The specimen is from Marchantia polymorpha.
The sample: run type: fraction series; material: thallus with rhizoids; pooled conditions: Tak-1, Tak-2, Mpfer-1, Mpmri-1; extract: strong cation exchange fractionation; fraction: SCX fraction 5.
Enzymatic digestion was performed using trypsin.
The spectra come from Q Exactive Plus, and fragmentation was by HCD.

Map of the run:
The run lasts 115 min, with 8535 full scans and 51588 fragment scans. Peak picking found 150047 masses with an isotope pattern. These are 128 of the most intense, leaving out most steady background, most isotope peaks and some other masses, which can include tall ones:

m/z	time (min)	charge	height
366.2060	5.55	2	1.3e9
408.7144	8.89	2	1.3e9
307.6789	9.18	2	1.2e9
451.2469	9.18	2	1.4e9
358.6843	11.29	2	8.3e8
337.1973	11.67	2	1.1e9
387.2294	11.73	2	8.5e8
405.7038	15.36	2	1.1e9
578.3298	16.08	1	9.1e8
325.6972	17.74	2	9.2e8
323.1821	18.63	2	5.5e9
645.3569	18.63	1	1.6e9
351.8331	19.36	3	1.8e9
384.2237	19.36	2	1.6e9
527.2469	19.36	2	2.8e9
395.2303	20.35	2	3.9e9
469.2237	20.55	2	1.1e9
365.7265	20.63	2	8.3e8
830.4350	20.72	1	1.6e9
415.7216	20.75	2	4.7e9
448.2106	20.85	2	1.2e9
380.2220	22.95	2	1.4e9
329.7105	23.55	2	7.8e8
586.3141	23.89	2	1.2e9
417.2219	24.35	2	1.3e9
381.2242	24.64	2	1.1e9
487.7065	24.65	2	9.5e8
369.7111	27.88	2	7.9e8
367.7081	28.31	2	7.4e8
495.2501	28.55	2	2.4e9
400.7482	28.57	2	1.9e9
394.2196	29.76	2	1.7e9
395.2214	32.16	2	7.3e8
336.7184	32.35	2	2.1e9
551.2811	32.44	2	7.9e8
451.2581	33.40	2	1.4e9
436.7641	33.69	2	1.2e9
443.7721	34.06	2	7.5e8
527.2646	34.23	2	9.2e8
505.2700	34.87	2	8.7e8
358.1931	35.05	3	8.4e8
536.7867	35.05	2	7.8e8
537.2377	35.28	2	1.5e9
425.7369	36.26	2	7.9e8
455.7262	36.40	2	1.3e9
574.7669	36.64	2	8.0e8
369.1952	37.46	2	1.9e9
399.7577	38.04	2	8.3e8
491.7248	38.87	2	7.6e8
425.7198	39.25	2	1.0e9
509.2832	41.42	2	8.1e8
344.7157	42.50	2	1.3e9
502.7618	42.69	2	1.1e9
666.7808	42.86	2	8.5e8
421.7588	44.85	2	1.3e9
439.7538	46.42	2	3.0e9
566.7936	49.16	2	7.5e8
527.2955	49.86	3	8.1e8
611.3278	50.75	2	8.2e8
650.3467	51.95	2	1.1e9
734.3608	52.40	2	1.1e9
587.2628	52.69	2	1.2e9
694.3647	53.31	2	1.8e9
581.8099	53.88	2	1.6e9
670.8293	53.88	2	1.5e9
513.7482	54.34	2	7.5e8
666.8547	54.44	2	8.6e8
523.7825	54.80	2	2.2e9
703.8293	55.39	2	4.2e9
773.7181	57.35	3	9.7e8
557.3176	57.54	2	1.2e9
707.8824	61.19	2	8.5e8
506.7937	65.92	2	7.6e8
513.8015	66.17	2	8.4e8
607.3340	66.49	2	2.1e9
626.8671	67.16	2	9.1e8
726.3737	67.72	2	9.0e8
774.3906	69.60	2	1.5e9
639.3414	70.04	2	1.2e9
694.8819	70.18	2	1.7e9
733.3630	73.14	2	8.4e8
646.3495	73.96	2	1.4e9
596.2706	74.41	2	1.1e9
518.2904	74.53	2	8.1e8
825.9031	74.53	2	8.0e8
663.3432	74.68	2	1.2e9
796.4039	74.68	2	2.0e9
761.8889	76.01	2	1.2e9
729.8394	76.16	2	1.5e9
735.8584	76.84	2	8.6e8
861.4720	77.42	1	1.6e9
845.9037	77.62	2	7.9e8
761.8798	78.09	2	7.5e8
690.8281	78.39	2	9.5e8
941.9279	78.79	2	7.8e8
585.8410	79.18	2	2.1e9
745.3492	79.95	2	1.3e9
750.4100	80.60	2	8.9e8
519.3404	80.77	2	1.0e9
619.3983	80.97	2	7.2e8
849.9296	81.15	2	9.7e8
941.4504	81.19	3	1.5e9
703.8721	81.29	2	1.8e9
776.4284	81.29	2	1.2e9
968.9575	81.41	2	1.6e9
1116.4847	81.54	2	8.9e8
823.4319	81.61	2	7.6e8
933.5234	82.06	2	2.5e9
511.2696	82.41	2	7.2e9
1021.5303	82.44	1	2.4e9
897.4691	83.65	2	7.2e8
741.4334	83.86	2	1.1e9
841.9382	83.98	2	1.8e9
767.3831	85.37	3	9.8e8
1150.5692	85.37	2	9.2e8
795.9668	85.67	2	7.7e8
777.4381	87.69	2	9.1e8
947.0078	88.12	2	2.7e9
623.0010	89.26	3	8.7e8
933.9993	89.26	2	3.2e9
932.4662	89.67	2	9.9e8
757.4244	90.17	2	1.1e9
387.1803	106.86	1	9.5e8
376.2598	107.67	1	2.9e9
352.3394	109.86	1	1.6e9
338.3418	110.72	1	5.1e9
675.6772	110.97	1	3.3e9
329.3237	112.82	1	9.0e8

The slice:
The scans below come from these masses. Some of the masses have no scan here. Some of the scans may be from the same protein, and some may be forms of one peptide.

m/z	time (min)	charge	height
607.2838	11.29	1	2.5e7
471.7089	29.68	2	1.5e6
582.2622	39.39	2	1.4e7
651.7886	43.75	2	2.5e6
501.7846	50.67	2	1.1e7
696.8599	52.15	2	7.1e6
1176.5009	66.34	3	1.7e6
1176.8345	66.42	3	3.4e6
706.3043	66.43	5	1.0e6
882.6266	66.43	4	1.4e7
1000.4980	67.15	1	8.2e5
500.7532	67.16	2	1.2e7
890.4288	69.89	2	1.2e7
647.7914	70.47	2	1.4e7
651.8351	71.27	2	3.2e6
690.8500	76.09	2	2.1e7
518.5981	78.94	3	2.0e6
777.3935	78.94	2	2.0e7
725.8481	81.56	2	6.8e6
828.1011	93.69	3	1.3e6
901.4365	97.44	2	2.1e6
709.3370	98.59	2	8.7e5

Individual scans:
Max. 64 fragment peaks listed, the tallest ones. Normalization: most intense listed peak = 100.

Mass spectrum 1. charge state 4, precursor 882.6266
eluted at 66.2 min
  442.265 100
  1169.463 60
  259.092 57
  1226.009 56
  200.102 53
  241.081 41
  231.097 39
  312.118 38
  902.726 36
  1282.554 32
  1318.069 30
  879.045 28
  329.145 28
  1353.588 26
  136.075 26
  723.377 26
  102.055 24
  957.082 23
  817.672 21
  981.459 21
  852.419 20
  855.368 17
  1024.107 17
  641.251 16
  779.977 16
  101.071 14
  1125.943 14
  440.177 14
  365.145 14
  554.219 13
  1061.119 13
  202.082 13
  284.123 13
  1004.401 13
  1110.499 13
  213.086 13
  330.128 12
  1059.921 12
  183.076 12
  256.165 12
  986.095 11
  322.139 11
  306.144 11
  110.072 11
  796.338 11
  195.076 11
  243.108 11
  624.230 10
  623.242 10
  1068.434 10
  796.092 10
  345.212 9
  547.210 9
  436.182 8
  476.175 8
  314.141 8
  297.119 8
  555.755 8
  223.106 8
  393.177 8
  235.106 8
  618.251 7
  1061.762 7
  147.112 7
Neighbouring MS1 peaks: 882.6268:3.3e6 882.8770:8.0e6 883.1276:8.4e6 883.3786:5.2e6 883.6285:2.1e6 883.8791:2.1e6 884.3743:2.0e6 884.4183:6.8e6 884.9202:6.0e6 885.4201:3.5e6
Ranking:
1. EEAQNSYAALLSDQHEEEDEEEEEGSHPPTK, firm, 99%
What each peak is: 147.11 is y1, 345.21 is y3, 442.27 is y4, 723.38 is y7, 852.42 is y8, 981.46 is y9, 1110.50 is y10, 555.76 is y10 2+, 1004.40 is y17 2+, 1068.43 is y18 2+, 1125.94 is y19 2+, 1169.46 is y20 2+, 779.98 is y20 3+, 1226.01 is y21 2+, 817.67 is y21 3+, 1282.55 is y22 2+, 855.37 is y22 3+, 1318.07 is y23 2+, 879.05 is y23 3+, 1353.59 is y24 2+, 902.73 is y24 3+, 957.08 is y25 3+, 986.10 is y26 3+, 1024.11 is y27 3+, 259.09 is b2, 330.13 is b3, 1061.76 is b28 3+, 1059.92 is y18-NH3 2+, 241.08 is b2-H2O, 312.12 is b3-H2O, 440.18 is b4-H2O, 554.22 is b5-H2O, 641.25 is b6-H2O, 102.06 is a1, 231.10 is a2, 200.10 is internal AQ, 202.08 is internal NS, 235.11 is internal YA, 243.11 is internal QN, 256.17 is internal AAL, 306.14 is internal YAA, 322.14 is internal SYA, 329.15 is internal EAQ, 365.15 is internal NSY, 393.18 is internal SYAA, 436.18 is internal NSYA, 101.07 is imm(Q), 110.07 is imm(H), 136.08 is imm(Y)

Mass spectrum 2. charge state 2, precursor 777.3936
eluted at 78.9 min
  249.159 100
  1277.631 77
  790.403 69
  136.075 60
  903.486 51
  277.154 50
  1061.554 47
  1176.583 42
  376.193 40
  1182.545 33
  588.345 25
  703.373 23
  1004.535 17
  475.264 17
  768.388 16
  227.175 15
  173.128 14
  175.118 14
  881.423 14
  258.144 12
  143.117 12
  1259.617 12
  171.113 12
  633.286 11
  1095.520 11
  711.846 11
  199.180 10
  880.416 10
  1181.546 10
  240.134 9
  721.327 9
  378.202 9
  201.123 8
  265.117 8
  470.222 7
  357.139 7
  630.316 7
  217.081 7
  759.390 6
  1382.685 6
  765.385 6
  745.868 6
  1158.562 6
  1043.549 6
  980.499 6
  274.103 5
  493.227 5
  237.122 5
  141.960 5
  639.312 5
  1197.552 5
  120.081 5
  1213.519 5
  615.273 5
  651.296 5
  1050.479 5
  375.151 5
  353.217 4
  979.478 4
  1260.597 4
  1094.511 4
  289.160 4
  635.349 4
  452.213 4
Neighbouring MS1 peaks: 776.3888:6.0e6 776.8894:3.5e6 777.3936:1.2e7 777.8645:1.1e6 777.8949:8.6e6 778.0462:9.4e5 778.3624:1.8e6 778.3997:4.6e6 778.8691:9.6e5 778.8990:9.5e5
Ranking:
1. LYTDGTLSDLVSNR, firm, 99%
What each peak is: 175.12 is y1, 289.16 is y2, 376.19 is y3, 475.26 is y4, 588.35 is y5, 703.37 is y6, 790.40 is y7, 903.49 is y8, 1004.54 is y9, 1061.55 is y10, 1176.58 is y11, 1277.63 is y12, 277.15 is b2, 378.20 is b3, 493.23 is b4, 651.30 is b6, 1043.55 is y10-H2O, 1158.56 is y11-H2O, 1259.62 is y12-H2O, 1260.60 is y12-NH3, 630.32 is y12-H2O 2+, 711.85 is y13-H2O 2+, 633.29 is b6-H2O, 249.16 is a2, 768.39 is prec-H2O 2+, 173.13 is internal LS-CO, 201.12 is internal LS, 217.08 is internal TD, 237.12 is internal YT-CO, 265.12 is internal YT, 274.10 is internal TDG, 375.15 is internal TDGT, 136.08 is imm(Y)

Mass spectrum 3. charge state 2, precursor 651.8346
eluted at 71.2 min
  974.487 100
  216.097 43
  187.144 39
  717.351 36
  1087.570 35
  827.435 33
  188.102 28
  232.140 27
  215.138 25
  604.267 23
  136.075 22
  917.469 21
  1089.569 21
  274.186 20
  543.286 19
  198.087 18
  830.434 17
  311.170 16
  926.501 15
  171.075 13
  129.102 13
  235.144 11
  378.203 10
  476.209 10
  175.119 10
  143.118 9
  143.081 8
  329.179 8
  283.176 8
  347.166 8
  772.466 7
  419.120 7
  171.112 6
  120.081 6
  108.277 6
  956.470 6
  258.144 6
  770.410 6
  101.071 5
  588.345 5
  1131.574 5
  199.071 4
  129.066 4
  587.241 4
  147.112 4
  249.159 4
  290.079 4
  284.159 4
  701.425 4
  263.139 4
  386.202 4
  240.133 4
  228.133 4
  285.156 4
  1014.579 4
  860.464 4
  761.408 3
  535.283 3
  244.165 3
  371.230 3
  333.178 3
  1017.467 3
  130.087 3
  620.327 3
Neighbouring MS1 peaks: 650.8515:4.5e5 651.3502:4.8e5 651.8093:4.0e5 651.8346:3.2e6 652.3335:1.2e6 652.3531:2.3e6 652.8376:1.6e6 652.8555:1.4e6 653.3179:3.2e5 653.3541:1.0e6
Ranking:
1. NTLGSLLQEDGR, firm, 99%
What each peak is: 175.12 is y1, 232.14 is y2, 347.17 is y3, 476.21 is y4, 604.27 is y5, 717.35 is y6, 830.43 is y7, 917.47 is y8, 974.49 is y9, 1087.57 is y10, 216.10 is b2, 329.18 is b3, 386.20 is b4, 587.24 is y5-NH3, 956.47 is y9-H2O, 535.28 is y10-H2O 2+, 198.09 is b2-H2O, 199.07 is b2-NH3, 311.17 is b3-H2O, 188.10 is a2, 143.12 is internal LG-CO, 171.11 is internal LG, 187.14 is internal TL-CO, 215.14 is internal TL, 240.13 is internal LGS-H2O, 258.14 is internal LGS, 371.23 is internal LGSL, 101.07 is imm(Q)
Probably co-isolated: C[+57.0215]EEIALSGGLVR (2+), giving 274.19 is y2, 290.08 is b2, 419.12 is b3, 588.35 is y6, 701.43 is y7, 772.47 is y8

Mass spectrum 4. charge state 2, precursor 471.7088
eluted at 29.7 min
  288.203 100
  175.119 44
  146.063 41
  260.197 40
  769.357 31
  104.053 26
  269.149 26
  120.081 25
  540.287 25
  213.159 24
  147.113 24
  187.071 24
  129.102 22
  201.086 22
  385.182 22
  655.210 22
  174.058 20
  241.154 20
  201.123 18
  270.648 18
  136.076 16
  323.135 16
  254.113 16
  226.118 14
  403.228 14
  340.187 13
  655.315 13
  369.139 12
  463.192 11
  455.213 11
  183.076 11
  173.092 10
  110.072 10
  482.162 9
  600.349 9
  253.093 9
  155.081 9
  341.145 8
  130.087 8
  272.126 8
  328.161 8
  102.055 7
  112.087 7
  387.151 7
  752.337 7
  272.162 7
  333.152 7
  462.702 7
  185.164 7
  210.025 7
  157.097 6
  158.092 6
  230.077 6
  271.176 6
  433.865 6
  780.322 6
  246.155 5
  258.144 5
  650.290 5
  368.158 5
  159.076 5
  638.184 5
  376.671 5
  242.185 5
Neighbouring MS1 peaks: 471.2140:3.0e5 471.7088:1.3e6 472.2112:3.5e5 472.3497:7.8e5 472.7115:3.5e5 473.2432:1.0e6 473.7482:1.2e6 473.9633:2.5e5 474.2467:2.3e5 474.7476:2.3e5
Ranking:
1. [+42.0106]-MNDHDIR, firm, 99%
What each peak is: 175.12 is y1, 288.20 is y2, 403.23 is y3, 540.29 is y4, 270.65 is y4 2+, 655.32 is y5, 328.16 is y5 2+, 769.36 is y6, 385.18 is y6 2+, 174.06 is b1, 655.21 is b5, 158.09 is y1-NH3, 271.18 is y2-NH3, 752.34 is y6-NH3, 376.67 is y6-NH3 2+, 638.18 is b5-NH3, 146.06 is a1, 462.70 is prec-H2O 2+, 463.19 is prec-NH3 2+, 230.08 is internal ND, 253.09 is internal DH, 482.16 is internal NDHD, 104.05 is imm(M), 110.07 is imm(H), 112.09 is imm(R-NH3)

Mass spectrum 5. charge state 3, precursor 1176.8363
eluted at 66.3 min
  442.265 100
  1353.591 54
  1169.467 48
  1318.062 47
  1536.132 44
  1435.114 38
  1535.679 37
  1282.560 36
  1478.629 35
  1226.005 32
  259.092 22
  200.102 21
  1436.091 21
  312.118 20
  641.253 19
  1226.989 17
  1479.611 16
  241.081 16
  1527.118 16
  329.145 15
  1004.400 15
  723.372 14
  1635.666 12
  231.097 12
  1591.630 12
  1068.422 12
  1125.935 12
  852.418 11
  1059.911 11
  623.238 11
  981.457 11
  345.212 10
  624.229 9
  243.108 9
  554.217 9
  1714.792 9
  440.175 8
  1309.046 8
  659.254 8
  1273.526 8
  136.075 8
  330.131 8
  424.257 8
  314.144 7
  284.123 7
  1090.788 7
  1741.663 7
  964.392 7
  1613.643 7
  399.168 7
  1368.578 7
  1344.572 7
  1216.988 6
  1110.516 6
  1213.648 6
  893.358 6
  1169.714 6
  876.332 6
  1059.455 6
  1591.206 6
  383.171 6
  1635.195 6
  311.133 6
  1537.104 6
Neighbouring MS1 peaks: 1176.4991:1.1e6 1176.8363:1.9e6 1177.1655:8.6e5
Ranking:
1. EEAQNSYAALLSDQHEEEDEEEEEGSHPPTK isolated at M+1, firm, 99%
What each peak is: 345.21 is y3, 442.27 is y4, 723.37 is y7, 852.42 is y8, 981.46 is y9, 1110.52 is y10, 1368.58 is y12, 1004.40 is y17 2+, 1068.42 is y18 2+, 1125.94 is y19 2+, 1169.47 is y20 2+, 1226.01 is y21 2+, 1282.56 is y22 2+, 1318.06 is y23 2+, 1353.59 is y24 2+, 1435.11 is y25 2+, 1478.63 is y26 2+, 1535.68 is y27 2+, 1635.20 is y29 2+, 259.09 is b2, 330.13 is b3, 659.25 is b6, 893.36 is b8, 964.39 is b9, 424.26 is y4-H2O, 1059.91 is y18-NH3 2+, 1216.99 is y21-H2O 2+, 1273.53 is y22-H2O 2+, 1309.05 is y23-H2O 2+, 1344.57 is y24-H2O 2+, 1527.12 is y27-NH3 2+, 241.08 is b2-H2O, 312.12 is b3-H2O, 440.18 is b4-H2O, 554.22 is b5-H2O, 641.25 is b6-H2O, 876.33 is b8-NH3, 1059.46 is b10-H2O, 231.10 is a2, 200.10 is internal AQ, 243.11 is internal QN, 311.13 is internal EAQ-H2O, 314.14 is internal AQN, 329.15 is internal EAQ, 136.08 is imm(Y)

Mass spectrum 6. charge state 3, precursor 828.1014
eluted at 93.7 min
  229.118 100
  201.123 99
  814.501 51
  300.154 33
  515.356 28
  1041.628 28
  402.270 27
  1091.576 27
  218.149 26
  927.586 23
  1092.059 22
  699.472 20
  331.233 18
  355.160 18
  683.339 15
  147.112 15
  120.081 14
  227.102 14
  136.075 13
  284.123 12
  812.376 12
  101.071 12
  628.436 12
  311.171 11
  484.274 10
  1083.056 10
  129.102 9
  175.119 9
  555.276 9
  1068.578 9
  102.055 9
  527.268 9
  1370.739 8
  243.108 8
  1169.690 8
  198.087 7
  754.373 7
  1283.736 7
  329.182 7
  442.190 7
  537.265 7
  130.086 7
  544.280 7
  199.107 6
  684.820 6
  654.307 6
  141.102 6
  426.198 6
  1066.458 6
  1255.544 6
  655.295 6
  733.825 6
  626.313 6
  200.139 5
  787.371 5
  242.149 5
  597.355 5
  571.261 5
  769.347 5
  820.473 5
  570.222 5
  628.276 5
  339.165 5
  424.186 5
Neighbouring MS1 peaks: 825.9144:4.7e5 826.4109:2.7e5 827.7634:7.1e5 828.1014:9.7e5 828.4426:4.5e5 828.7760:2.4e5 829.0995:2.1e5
Ranking:
1. DIAPEGASLQESNQNLDAIIALAK isolated at M+1, firm, 98%
What each peak is: 147.11 is y1, 218.15 is y2, 331.23 is y3, 402.27 is y4, 515.36 is y5, 628.44 is y6, 699.47 is y7, 814.50 is y8, 927.59 is y9, 1041.63 is y10, 1169.69 is y11, 1283.74 is y12, 1091.58 is y21 2+, 229.12 is b2, 300.15 is b3, 654.31 is b7, 129.10 is y1-H2O, 130.09 is y1-NH3, 200.14 is y2-H2O, 1083.06 is y21-NH3 2+, 201.12 is a2, 626.31 is a7, 199.11 is internal PE-CO, 227.10 is internal PE, 242.15 is internal LQ, 243.11 is internal NQ, 284.12 is internal PEG, 311.17 is internal SLQ-H2O, 329.18 is internal SLQ, 355.16 is internal APEG, 442.19 is internal PEGAS, 555.28 is internal PEGASL, 101.07 is imm(Q), 102.06 is imm(E)

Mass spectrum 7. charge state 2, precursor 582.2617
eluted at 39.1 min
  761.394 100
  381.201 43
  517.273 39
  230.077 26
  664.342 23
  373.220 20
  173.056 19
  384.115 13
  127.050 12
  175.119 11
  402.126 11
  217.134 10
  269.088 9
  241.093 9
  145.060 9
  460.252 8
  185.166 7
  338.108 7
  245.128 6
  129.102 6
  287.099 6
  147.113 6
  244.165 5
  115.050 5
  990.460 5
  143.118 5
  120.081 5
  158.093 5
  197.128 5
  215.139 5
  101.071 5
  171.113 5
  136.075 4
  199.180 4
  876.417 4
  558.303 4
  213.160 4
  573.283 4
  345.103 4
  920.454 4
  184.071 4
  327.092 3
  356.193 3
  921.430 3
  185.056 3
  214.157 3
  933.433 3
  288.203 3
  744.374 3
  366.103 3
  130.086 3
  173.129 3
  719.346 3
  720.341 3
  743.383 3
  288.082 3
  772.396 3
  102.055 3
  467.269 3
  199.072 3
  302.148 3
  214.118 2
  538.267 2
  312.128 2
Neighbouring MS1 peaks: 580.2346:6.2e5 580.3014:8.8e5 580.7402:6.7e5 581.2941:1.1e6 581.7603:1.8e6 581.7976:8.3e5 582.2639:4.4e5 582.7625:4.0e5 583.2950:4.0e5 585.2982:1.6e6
Ranking:
1. GDGGDPFGSPTR isolated at M+1, firm, 99%
What each peak is: 175.12 is y1, 373.22 is y3, 460.25 is y4, 517.27 is y5, 664.34 is y6, 761.39 is y7, 381.20 is y7 2+, 876.42 is y8, 990.46 is y10, 173.06 is b2, 230.08 is b3, 287.10 is b4, 402.13 is b5, 158.09 is y1-NH3, 356.19 is y3-NH3, 743.38 is y7-H2O, 744.37 is y7-NH3, 269.09 is b4-H2O, 384.12 is b5-H2O, 145.06 is a2, 115.05 is internal GG, 217.13 is internal PF-CO, 245.13 is internal PF, 302.15 is internal PFG, 345.10 is internal DGGD, 120.08 is imm(F)

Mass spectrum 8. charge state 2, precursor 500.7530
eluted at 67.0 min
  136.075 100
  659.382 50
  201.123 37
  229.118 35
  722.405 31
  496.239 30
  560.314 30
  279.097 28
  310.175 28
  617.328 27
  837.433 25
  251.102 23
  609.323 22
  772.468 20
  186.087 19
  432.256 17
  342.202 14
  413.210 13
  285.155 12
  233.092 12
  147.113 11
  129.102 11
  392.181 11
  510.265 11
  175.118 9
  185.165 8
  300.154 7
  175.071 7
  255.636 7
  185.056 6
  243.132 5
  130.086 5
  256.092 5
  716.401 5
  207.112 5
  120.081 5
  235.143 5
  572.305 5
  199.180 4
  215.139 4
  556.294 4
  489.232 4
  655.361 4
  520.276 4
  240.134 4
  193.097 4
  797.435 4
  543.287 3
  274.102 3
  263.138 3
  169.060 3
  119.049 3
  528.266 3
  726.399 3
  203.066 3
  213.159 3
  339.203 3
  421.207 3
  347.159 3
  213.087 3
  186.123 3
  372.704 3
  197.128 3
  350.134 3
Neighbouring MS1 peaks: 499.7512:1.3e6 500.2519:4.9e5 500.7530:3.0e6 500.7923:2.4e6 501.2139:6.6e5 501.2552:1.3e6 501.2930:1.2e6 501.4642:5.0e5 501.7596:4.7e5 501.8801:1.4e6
Ranking:
1. YDLLGEYK, firm, 99%
What each peak is: 147.11 is y1, 310.18 is y2, 496.24 is y4, 609.32 is y5, 722.41 is y6, 837.43 is y7, 279.10 is b2, 392.18 is b3, 129.10 is y1-H2O, 130.09 is y1-NH3, 421.21 is y3-H2O, 251.10 is a2, 300.15 is internal LGE, 350.13 is internal GEY, 136.08 is imm(Y)
Probably co-isolated: DLIVQGLSR (2+), giving 175.12 is y1, 229.12 is b2, 342.20 is b3, 432.26 is y4, 560.31 is y5, 659.38 is y6, 772.47 is y7

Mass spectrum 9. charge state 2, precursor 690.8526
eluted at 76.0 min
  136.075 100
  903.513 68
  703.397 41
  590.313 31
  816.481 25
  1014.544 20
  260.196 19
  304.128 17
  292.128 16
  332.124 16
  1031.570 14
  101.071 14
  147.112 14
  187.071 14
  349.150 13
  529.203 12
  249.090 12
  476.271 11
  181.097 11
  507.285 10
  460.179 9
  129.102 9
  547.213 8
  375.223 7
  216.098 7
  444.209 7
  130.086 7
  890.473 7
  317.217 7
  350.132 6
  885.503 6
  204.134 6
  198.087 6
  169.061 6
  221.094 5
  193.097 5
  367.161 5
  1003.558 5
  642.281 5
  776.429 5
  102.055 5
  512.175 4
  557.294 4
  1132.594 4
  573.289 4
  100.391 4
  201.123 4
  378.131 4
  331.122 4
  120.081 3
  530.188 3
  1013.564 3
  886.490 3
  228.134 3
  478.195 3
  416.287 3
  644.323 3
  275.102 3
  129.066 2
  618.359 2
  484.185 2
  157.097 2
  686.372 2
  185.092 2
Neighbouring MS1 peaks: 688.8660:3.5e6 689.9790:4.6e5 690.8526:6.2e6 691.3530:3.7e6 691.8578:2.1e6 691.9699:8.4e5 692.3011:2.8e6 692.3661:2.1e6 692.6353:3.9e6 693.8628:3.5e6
Ranking:
1. EGYQSLLNTDLK, firm, 99%
What each peak is: 147.11 is y1, 260.20 is y2, 375.22 is y3, 476.27 is y4, 590.31 is y5, 703.40 is y6, 816.48 is y7, 903.51 is y8, 1031.57 is y9, 187.07 is b2, 350.13 is b3, 478.20 is b4, 129.10 is y1-H2O, 130.09 is y1-NH3, 573.29 is y5-NH3, 686.37 is y6-NH3, 885.50 is y8-H2O, 886.49 is y8-NH3, 1013.56 is y9-H2O, 1014.54 is y9-NH3, 507.29 is y9-H2O 2+, 169.06 is b2-H2O, 332.12 is b3-H2O, 460.18 is b4-H2O, 547.21 is b5-H2O, 102.06 is a1, 193.10 is internal GY-CO, 198.09 is internal QS-H2O, 201.12 is internal SL, 216.10 is internal QS, 221.09 is internal GY, 228.13 is internal LN, 292.13 is internal YQ, 331.12 is internal NTD, 349.15 is internal GYQ, 444.21 is internal LNTD, 101.07 is imm(Q), 136.08 is imm(Y)

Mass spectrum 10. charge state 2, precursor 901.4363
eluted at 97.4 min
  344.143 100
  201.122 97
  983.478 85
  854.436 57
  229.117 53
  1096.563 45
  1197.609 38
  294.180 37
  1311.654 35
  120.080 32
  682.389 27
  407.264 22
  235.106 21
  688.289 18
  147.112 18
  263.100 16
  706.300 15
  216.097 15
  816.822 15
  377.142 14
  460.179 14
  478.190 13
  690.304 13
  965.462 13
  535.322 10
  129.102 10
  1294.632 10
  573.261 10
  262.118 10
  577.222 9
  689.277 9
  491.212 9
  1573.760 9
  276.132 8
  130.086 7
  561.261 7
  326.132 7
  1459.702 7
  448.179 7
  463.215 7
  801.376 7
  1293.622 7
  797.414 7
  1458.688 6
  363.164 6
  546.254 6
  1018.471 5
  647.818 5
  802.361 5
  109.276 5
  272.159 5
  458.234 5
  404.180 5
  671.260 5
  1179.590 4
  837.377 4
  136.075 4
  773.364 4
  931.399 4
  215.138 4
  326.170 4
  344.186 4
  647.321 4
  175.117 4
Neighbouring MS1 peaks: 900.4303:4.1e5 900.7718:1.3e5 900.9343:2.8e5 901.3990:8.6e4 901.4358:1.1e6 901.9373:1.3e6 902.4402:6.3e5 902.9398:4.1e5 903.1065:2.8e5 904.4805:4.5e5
Ranking:
1. DIDFNTIEGDFQIFK, firm, 99%
What each peak is: 147.11 is y1, 294.18 is y2, 407.26 is y3, 535.32 is y4, 682.39 is y5, 797.41 is y6, 854.44 is y7, 983.48 is y8, 1096.56 is y9, 1197.61 is y10, 1311.65 is y11, 229.12 is b2, 344.14 is b3, 491.21 is b4, 706.30 is b6, 129.10 is y1-H2O, 130.09 is y1-NH3, 965.46 is y8-H2O, 1179.59 is y10-H2O, 1294.63 is y11-NH3, 647.32 is y11-H2O 2+, 647.82 is y11-NH3 2+, 326.13 is b3-H2O, 688.29 is b6-H2O, 689.28 is b6-NH3, 801.38 is b7-H2O, 802.36 is b7-NH3, 931.40 is b8-NH3, 201.12 is a2, 463.22 is a4, 215.14 is internal TI, 216.10 is internal NT, 235.11 is internal DF-CO, 262.12 is internal FN, 263.10 is internal DF, 276.13 is internal FQ, 363.16 is internal FNT, 377.14 is internal DFN, 448.18 is internal GDFQ, 478.19 is internal DFNT, 120.08 is imm(F)

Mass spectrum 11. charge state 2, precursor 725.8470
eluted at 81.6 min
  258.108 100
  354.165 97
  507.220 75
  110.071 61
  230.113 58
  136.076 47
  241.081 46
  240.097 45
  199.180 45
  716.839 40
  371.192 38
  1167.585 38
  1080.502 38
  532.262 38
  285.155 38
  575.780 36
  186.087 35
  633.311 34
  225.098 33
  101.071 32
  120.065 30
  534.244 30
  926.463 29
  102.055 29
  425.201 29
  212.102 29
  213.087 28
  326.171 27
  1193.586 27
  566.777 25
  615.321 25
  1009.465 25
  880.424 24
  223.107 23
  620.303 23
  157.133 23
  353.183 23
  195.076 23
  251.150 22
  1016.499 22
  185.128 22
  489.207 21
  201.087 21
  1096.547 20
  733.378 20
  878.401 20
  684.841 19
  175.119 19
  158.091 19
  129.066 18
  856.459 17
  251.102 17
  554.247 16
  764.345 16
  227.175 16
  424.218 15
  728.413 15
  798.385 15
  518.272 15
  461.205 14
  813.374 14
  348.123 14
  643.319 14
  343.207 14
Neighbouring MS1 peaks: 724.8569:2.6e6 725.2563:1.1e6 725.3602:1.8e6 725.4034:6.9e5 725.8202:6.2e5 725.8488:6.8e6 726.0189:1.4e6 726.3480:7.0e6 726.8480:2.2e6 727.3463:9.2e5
Ranking:
1. QELAEM[+15.9949]ILHSYT, firm, 99%
What each peak is: 120.07 is y1, 507.22 is y4, 620.30 is y5, 880.42 is y7, 1009.47 is y8, 1080.50 is y9, 1193.59 is y10, 258.11 is b2, 371.19 is b3, 102.06 is y1-H2O, 489.21 is y4-H2O, 1016.50 is y9-CH4SO, 240.10 is b2-H2O, 241.08 is b2-NH3, 353.18 is b3-H2O, 354.17 is b3-NH3, 424.22 is b4-H2O, 425.20 is b4-NH3, 554.25 is b5-NH3, 813.37 is b7-H2O, 926.46 is b8-H2O, 532.26 is b9-H2O 2+, 575.78 is b10-H2O 2+, 101.07 is a1, 230.11 is a2, 716.84 is prec-H2O 2+, 157.13 is internal LA-CO, 185.13 is internal LA, 199.18 is internal IL-CO, 201.09 is internal AE, 223.11 is internal SY-CO, 225.10 is internal HS, 227.18 is internal IL, 251.10 is internal SY, 251.15 is internal LH, 348.12 is internal AEM[+15.9949], 461.21 is internal LAEM[+15.9949], 110.07 is imm(H), 136.08 is imm(Y)

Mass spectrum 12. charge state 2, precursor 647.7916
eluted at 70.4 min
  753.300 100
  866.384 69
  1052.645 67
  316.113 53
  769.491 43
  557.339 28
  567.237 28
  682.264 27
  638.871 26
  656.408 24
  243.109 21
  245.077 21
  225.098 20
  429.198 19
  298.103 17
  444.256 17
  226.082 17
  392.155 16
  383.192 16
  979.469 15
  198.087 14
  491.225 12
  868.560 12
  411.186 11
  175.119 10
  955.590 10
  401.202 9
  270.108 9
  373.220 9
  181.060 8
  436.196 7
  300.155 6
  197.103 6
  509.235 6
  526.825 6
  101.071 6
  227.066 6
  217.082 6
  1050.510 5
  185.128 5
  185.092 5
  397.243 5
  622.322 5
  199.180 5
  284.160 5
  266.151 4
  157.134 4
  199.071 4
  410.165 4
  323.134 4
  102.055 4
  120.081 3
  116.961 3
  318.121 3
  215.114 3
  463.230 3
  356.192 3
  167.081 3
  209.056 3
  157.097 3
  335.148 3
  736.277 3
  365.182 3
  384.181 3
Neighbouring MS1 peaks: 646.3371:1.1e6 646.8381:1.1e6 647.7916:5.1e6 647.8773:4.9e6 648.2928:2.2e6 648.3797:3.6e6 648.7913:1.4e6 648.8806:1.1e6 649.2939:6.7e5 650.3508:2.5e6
Ranking:
1. EDALIADMTC[+57.0215]R, firm, 99%
What each peak is: 175.12 is y1, 335.15 is y2, 436.20 is y3, 567.24 is y4, 682.26 is y5, 753.30 is y6, 866.38 is y7, 979.47 is y8, 1050.51 is y9, 245.08 is b2, 316.11 is b3, 429.20 is b4, 318.12 is y2-NH3, 736.28 is y6-NH3, 227.07 is b2-H2O, 298.10 is b3-H2O, 411.19 is b4-H2O, 102.06 is a1, 217.08 is a2, 401.20 is a4, 157.13 is internal AL-CO, 185.13 is internal AL, 300.16 is internal DAL

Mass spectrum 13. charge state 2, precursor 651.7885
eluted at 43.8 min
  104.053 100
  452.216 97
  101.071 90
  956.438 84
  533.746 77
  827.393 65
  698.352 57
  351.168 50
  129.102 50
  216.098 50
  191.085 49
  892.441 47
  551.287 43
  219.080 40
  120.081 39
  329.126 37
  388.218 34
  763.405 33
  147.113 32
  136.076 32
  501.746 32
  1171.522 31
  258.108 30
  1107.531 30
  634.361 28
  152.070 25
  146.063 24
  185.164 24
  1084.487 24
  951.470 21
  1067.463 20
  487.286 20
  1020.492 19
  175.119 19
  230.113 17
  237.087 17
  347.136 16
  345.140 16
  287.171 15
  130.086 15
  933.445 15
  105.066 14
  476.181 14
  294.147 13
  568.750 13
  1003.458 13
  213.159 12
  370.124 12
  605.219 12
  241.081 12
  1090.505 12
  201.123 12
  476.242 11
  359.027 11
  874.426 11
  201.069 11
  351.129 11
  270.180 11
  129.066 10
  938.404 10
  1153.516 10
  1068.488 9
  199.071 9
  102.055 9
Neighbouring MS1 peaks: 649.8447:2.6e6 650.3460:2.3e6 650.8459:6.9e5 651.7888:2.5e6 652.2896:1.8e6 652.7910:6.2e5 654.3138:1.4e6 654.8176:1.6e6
Ranking:
1. MSQEEFVTGM[+15.9949]K, firm, 99%
What each peak is: 147.11 is y1, 294.15 is y2, 351.17 is y3, 452.22 is y4, 551.29 is y5, 698.35 is y6, 827.39 is y7, 956.44 is y8, 1084.49 is y9, 1171.52 is y10, 219.08 is b2, 347.14 is b3, 476.18 is b4, 605.22 is b5, 129.10 is y1-H2O, 130.09 is y1-NH3, 287.17 is y3-CH4SO, 388.22 is y4-CH4SO, 487.29 is y5-CH4SO, 892.44 is y8-CH4SO, 1020.49 is y9-CH4SO, 1067.46 is y9-NH3, 533.75 is y9-H2O 2+, 1107.53 is y10-CH4SO, 1153.52 is y10-H2O, 201.07 is b2-H2O, 329.13 is b3-H2O, 191.09 is a2, 201.12 is internal VT, 216.10 is internal SQ, 230.11 is internal QE-CO, 258.11 is internal QE, 345.14 is internal SQE, 101.07 is imm(Q), 102.06 is imm(E), 104.05 is imm(M), 120.08 is imm(F)

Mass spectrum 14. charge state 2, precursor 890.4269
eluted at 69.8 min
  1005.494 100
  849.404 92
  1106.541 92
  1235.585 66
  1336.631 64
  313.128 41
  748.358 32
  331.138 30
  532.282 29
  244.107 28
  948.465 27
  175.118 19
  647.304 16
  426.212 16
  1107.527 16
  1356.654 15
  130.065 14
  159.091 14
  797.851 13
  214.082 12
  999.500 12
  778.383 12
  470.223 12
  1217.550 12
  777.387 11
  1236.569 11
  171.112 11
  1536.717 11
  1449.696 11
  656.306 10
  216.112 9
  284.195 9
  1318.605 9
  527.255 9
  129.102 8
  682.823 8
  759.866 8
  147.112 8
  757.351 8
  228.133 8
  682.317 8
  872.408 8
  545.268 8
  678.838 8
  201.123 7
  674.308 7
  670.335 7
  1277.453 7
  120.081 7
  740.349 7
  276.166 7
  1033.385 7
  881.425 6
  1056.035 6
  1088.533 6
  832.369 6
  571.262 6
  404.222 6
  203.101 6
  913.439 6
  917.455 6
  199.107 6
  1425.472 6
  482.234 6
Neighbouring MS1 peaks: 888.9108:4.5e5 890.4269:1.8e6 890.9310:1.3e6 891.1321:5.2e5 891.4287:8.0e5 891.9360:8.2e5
Ranking:
1. GWSLTETGVTTDQQTR, firm, 99%
What each peak is: 175.12 is y1, 276.17 is y2, 404.22 is y3, 532.28 is y4, 647.30 is y5, 748.36 is y6, 849.40 is y7, 948.47 is y8, 1005.49 is y9, 1106.54 is y10, 1235.59 is y11, 1336.63 is y12, 1449.70 is y13, 244.11 is b2, 331.14 is b3, 545.27 is b5, 674.31 is b6, 1088.53 is y10-H2O, 1318.61 is y12-H2O, 759.87 is y14-H2O 2+, 313.13 is b3-H2O, 426.21 is b4-H2O, 527.26 is b5-H2O, 656.31 is b6-H2O, 757.35 is b7-H2O, 913.44 is b9-H2O, 216.11 is a2, 881.43 is prec-H2O 2+, 201.12 is internal SL, 203.10 is internal TT, 159.09 is imm(W)

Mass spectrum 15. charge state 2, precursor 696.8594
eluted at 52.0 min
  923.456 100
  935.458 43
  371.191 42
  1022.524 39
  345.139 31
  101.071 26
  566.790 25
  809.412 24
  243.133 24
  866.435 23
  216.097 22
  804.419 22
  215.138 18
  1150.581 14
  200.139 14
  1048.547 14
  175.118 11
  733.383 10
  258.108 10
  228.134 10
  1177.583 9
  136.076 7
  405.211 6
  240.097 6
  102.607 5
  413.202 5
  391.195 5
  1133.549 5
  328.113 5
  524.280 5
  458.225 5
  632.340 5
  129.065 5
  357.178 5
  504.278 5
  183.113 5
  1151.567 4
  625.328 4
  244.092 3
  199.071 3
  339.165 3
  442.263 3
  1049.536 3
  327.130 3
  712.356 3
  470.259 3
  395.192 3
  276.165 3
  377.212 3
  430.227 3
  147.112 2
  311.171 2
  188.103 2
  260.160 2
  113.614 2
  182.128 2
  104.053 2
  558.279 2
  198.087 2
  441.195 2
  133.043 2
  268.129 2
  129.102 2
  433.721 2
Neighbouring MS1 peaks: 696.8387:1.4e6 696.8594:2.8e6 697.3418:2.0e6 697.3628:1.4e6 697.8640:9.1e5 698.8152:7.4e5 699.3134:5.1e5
Ranking:
1. IEQVGGPSTFTTR, firm, 99%
What each peak is: 175.12 is y1, 276.17 is y2, 377.21 is y3, 524.28 is y4, 625.33 is y5, 712.36 is y6, 809.41 is y7, 405.21 is y7 2+, 866.44 is y8, 433.72 is y8 2+, 923.46 is y9, 1022.52 is y10, 1150.58 is y11, 243.13 is b2, 371.19 is b3, 470.26 is b4, 1133.55 is y11-NH3, 566.79 is y11-H2O 2+, 215.14 is a2, 442.26 is a4, 200.14 is internal QV-CO, 228.13 is internal QV, 240.10 is internal EQ-H2O, 258.11 is internal EQ, 311.17 is internal VGGP, 339.17 is internal EQV-H2O, 357.18 is internal EQV, 101.07 is imm(Q)
Probably co-isolated: TNEIMATQISER (2+), giving 216.10 is b2, 345.14 is b3, 391.20 is y3, 458.23 is b4, 504.28 is y4, 733.38 is y6, 804.42 is y7, 935.46 is y8, 1048.55 is y9, 1177.58 is y10

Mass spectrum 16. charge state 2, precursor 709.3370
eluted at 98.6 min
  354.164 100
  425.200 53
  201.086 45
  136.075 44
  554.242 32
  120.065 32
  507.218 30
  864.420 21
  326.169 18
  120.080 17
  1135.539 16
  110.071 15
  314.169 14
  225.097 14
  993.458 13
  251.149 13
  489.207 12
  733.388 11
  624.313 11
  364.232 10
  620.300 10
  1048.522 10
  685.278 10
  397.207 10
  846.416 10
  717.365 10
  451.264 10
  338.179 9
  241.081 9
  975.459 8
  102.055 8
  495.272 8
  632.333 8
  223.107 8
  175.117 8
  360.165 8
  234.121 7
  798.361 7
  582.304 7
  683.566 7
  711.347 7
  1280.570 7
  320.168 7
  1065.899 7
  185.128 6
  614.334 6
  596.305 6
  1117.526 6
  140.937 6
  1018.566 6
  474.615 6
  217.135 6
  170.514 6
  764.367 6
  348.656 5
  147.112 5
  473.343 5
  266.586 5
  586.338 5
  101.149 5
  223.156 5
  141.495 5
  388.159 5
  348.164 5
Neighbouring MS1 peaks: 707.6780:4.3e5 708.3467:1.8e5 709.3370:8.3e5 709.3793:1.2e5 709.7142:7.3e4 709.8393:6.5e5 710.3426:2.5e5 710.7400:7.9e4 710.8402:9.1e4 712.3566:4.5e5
Compared with scan 11, the neutral mass is about 33.02 Da lighter. Recurring here: that scan's y1, y4 and y5.
Ranking:
1. [-17.0265]-QELAEMILHSYT, firm, 99%
What each peak is: 120.07 is y1, 507.22 is y4, 620.30 is y5, 733.39 is y6, 864.42 is y7, 993.46 is y8, 241.08 is b2, 354.16 is b3, 425.20 is b4, 554.24 is b5, 685.28 is b6, 798.36 is b7, 1048.52 is b9, 1135.54 is b10, 102.06 is y1-H2O, 489.21 is y4-H2O, 846.42 is y7-H2O, 975.46 is y8-H2O, 1117.53 is b10-H2O, 1280.57 is b11-H2O, 326.17 is a3, 397.21 is a4, 185.13 is internal LA, 201.09 is internal AE, 223.16 is internal LH-CO, 225.10 is internal HS, 251.15 is internal LH, 314.17 is internal ELA, 320.17 is internal LHS-H2O, 338.18 is internal LHS, 364.23 is internal ILH, 388.16 is internal HSY, 451.26 is internal ILHS, 495.27 is internal MILH, 110.07 is imm(H), 136.08 is imm(Y)

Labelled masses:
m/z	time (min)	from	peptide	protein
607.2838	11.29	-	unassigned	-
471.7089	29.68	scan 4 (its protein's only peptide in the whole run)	[+42.0106]-MNDHDIR	DNA replication licensing factor MCM6 (A0A176WFB9) (rests on one peptide)
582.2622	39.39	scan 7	GDGGDPFGSPTR isolated at M+1	Xylose isomerase (A0A2R6X8B0)
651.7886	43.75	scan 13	MSQEEFVTGM[+15.9949]K	EF-hand domain-containing protein (A0A176WQD5)
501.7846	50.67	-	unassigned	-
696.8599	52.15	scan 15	IEQVGGPSTFTTR	Coenzyme Q-binding protein COQ10 START domain-containing protein (A0A176WGY9)
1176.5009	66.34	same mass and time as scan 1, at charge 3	EEAQNSYAALLSDQHEEEDEEEEEGSHPPTK	EF-hand domain-containing protein (A0A176WQD5)
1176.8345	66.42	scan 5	EEAQNSYAALLSDQHEEEDEEEEEGSHPPTK isolated at M+1	EF-hand domain-containing protein (A0A176WQD5)
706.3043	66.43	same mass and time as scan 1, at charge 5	EEAQNSYAALLSDQHEEEDEEEEEGSHPPTK	EF-hand domain-containing protein (A0A176WQD5)
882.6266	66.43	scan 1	EEAQNSYAALLSDQHEEEDEEEEEGSHPPTK	EF-hand domain-containing protein (A0A176WQD5)
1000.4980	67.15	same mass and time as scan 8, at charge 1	YDLLGEYK	Xylose isomerase (A0A2R6X8B0)
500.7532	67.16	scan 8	YDLLGEYK	Xylose isomerase (A0A2R6X8B0)
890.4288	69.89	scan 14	GWSLTETGVTTDQQTR	EF-hand domain-containing protein (A0A176WQD5)
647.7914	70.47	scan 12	EDALIADMTC[+57.0215]R	Xylose isomerase (A0A2R6X8B0)
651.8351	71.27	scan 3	NTLGSLLQEDGR	EF-hand domain-containing protein (A0A176WQD5)
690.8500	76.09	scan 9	EGYQSLLNTDLK	Xylose isomerase (A0A2R6X8B0)
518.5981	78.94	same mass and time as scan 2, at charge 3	LYTDGTLSDLVSNR	Xylose isomerase (A0A2R6X8B0)
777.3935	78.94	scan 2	LYTDGTLSDLVSNR	Xylose isomerase (A0A2R6X8B0)
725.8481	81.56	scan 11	QELAEM[+15.9949]ILHSYT	Xylose isomerase (A0A2R6X8B0)
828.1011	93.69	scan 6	DIAPEGASLQESNQNLDAIIALAK isolated at M+1	Xylose isomerase (A0A2R6X8B0)
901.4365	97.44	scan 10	DIDFNTIEGDFQIFK	Coenzyme Q-binding protein COQ10 START domain-containing protein (A0A176WGY9)
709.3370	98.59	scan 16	[-17.0265]-QELAEMILHSYT	Xylose isomerase (A0A2R6X8B0)

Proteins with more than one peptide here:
- Scans 1, 3, 5, 13 and 14: 4 peptides of EF-hand domain-containing protein (AXG93_4491s1180, A0A176WQD5). These scans cover residues 213-228, 313-324, 386-396 and 435-465 of its 625 residues.
- Scans 2, 6, 7, 8, 9, 11, 12 and 16: 7 peptides of Xylose isomerase (MARPO_0030s0071, A0A2R6X8B0). These scans cover residues 38-48, 111-122, 161-184, 249-260, 314-321, 430-443 and 482-493 of its 493 residues.
- Scans 10 and 15: 2 peptides of Coenzyme Q-binding protein COQ10 START domain-containing protein (AXG93_3415s1250, A0A176WGY9). These scans cover residues 245-259 and 264-276 of its 330 residues.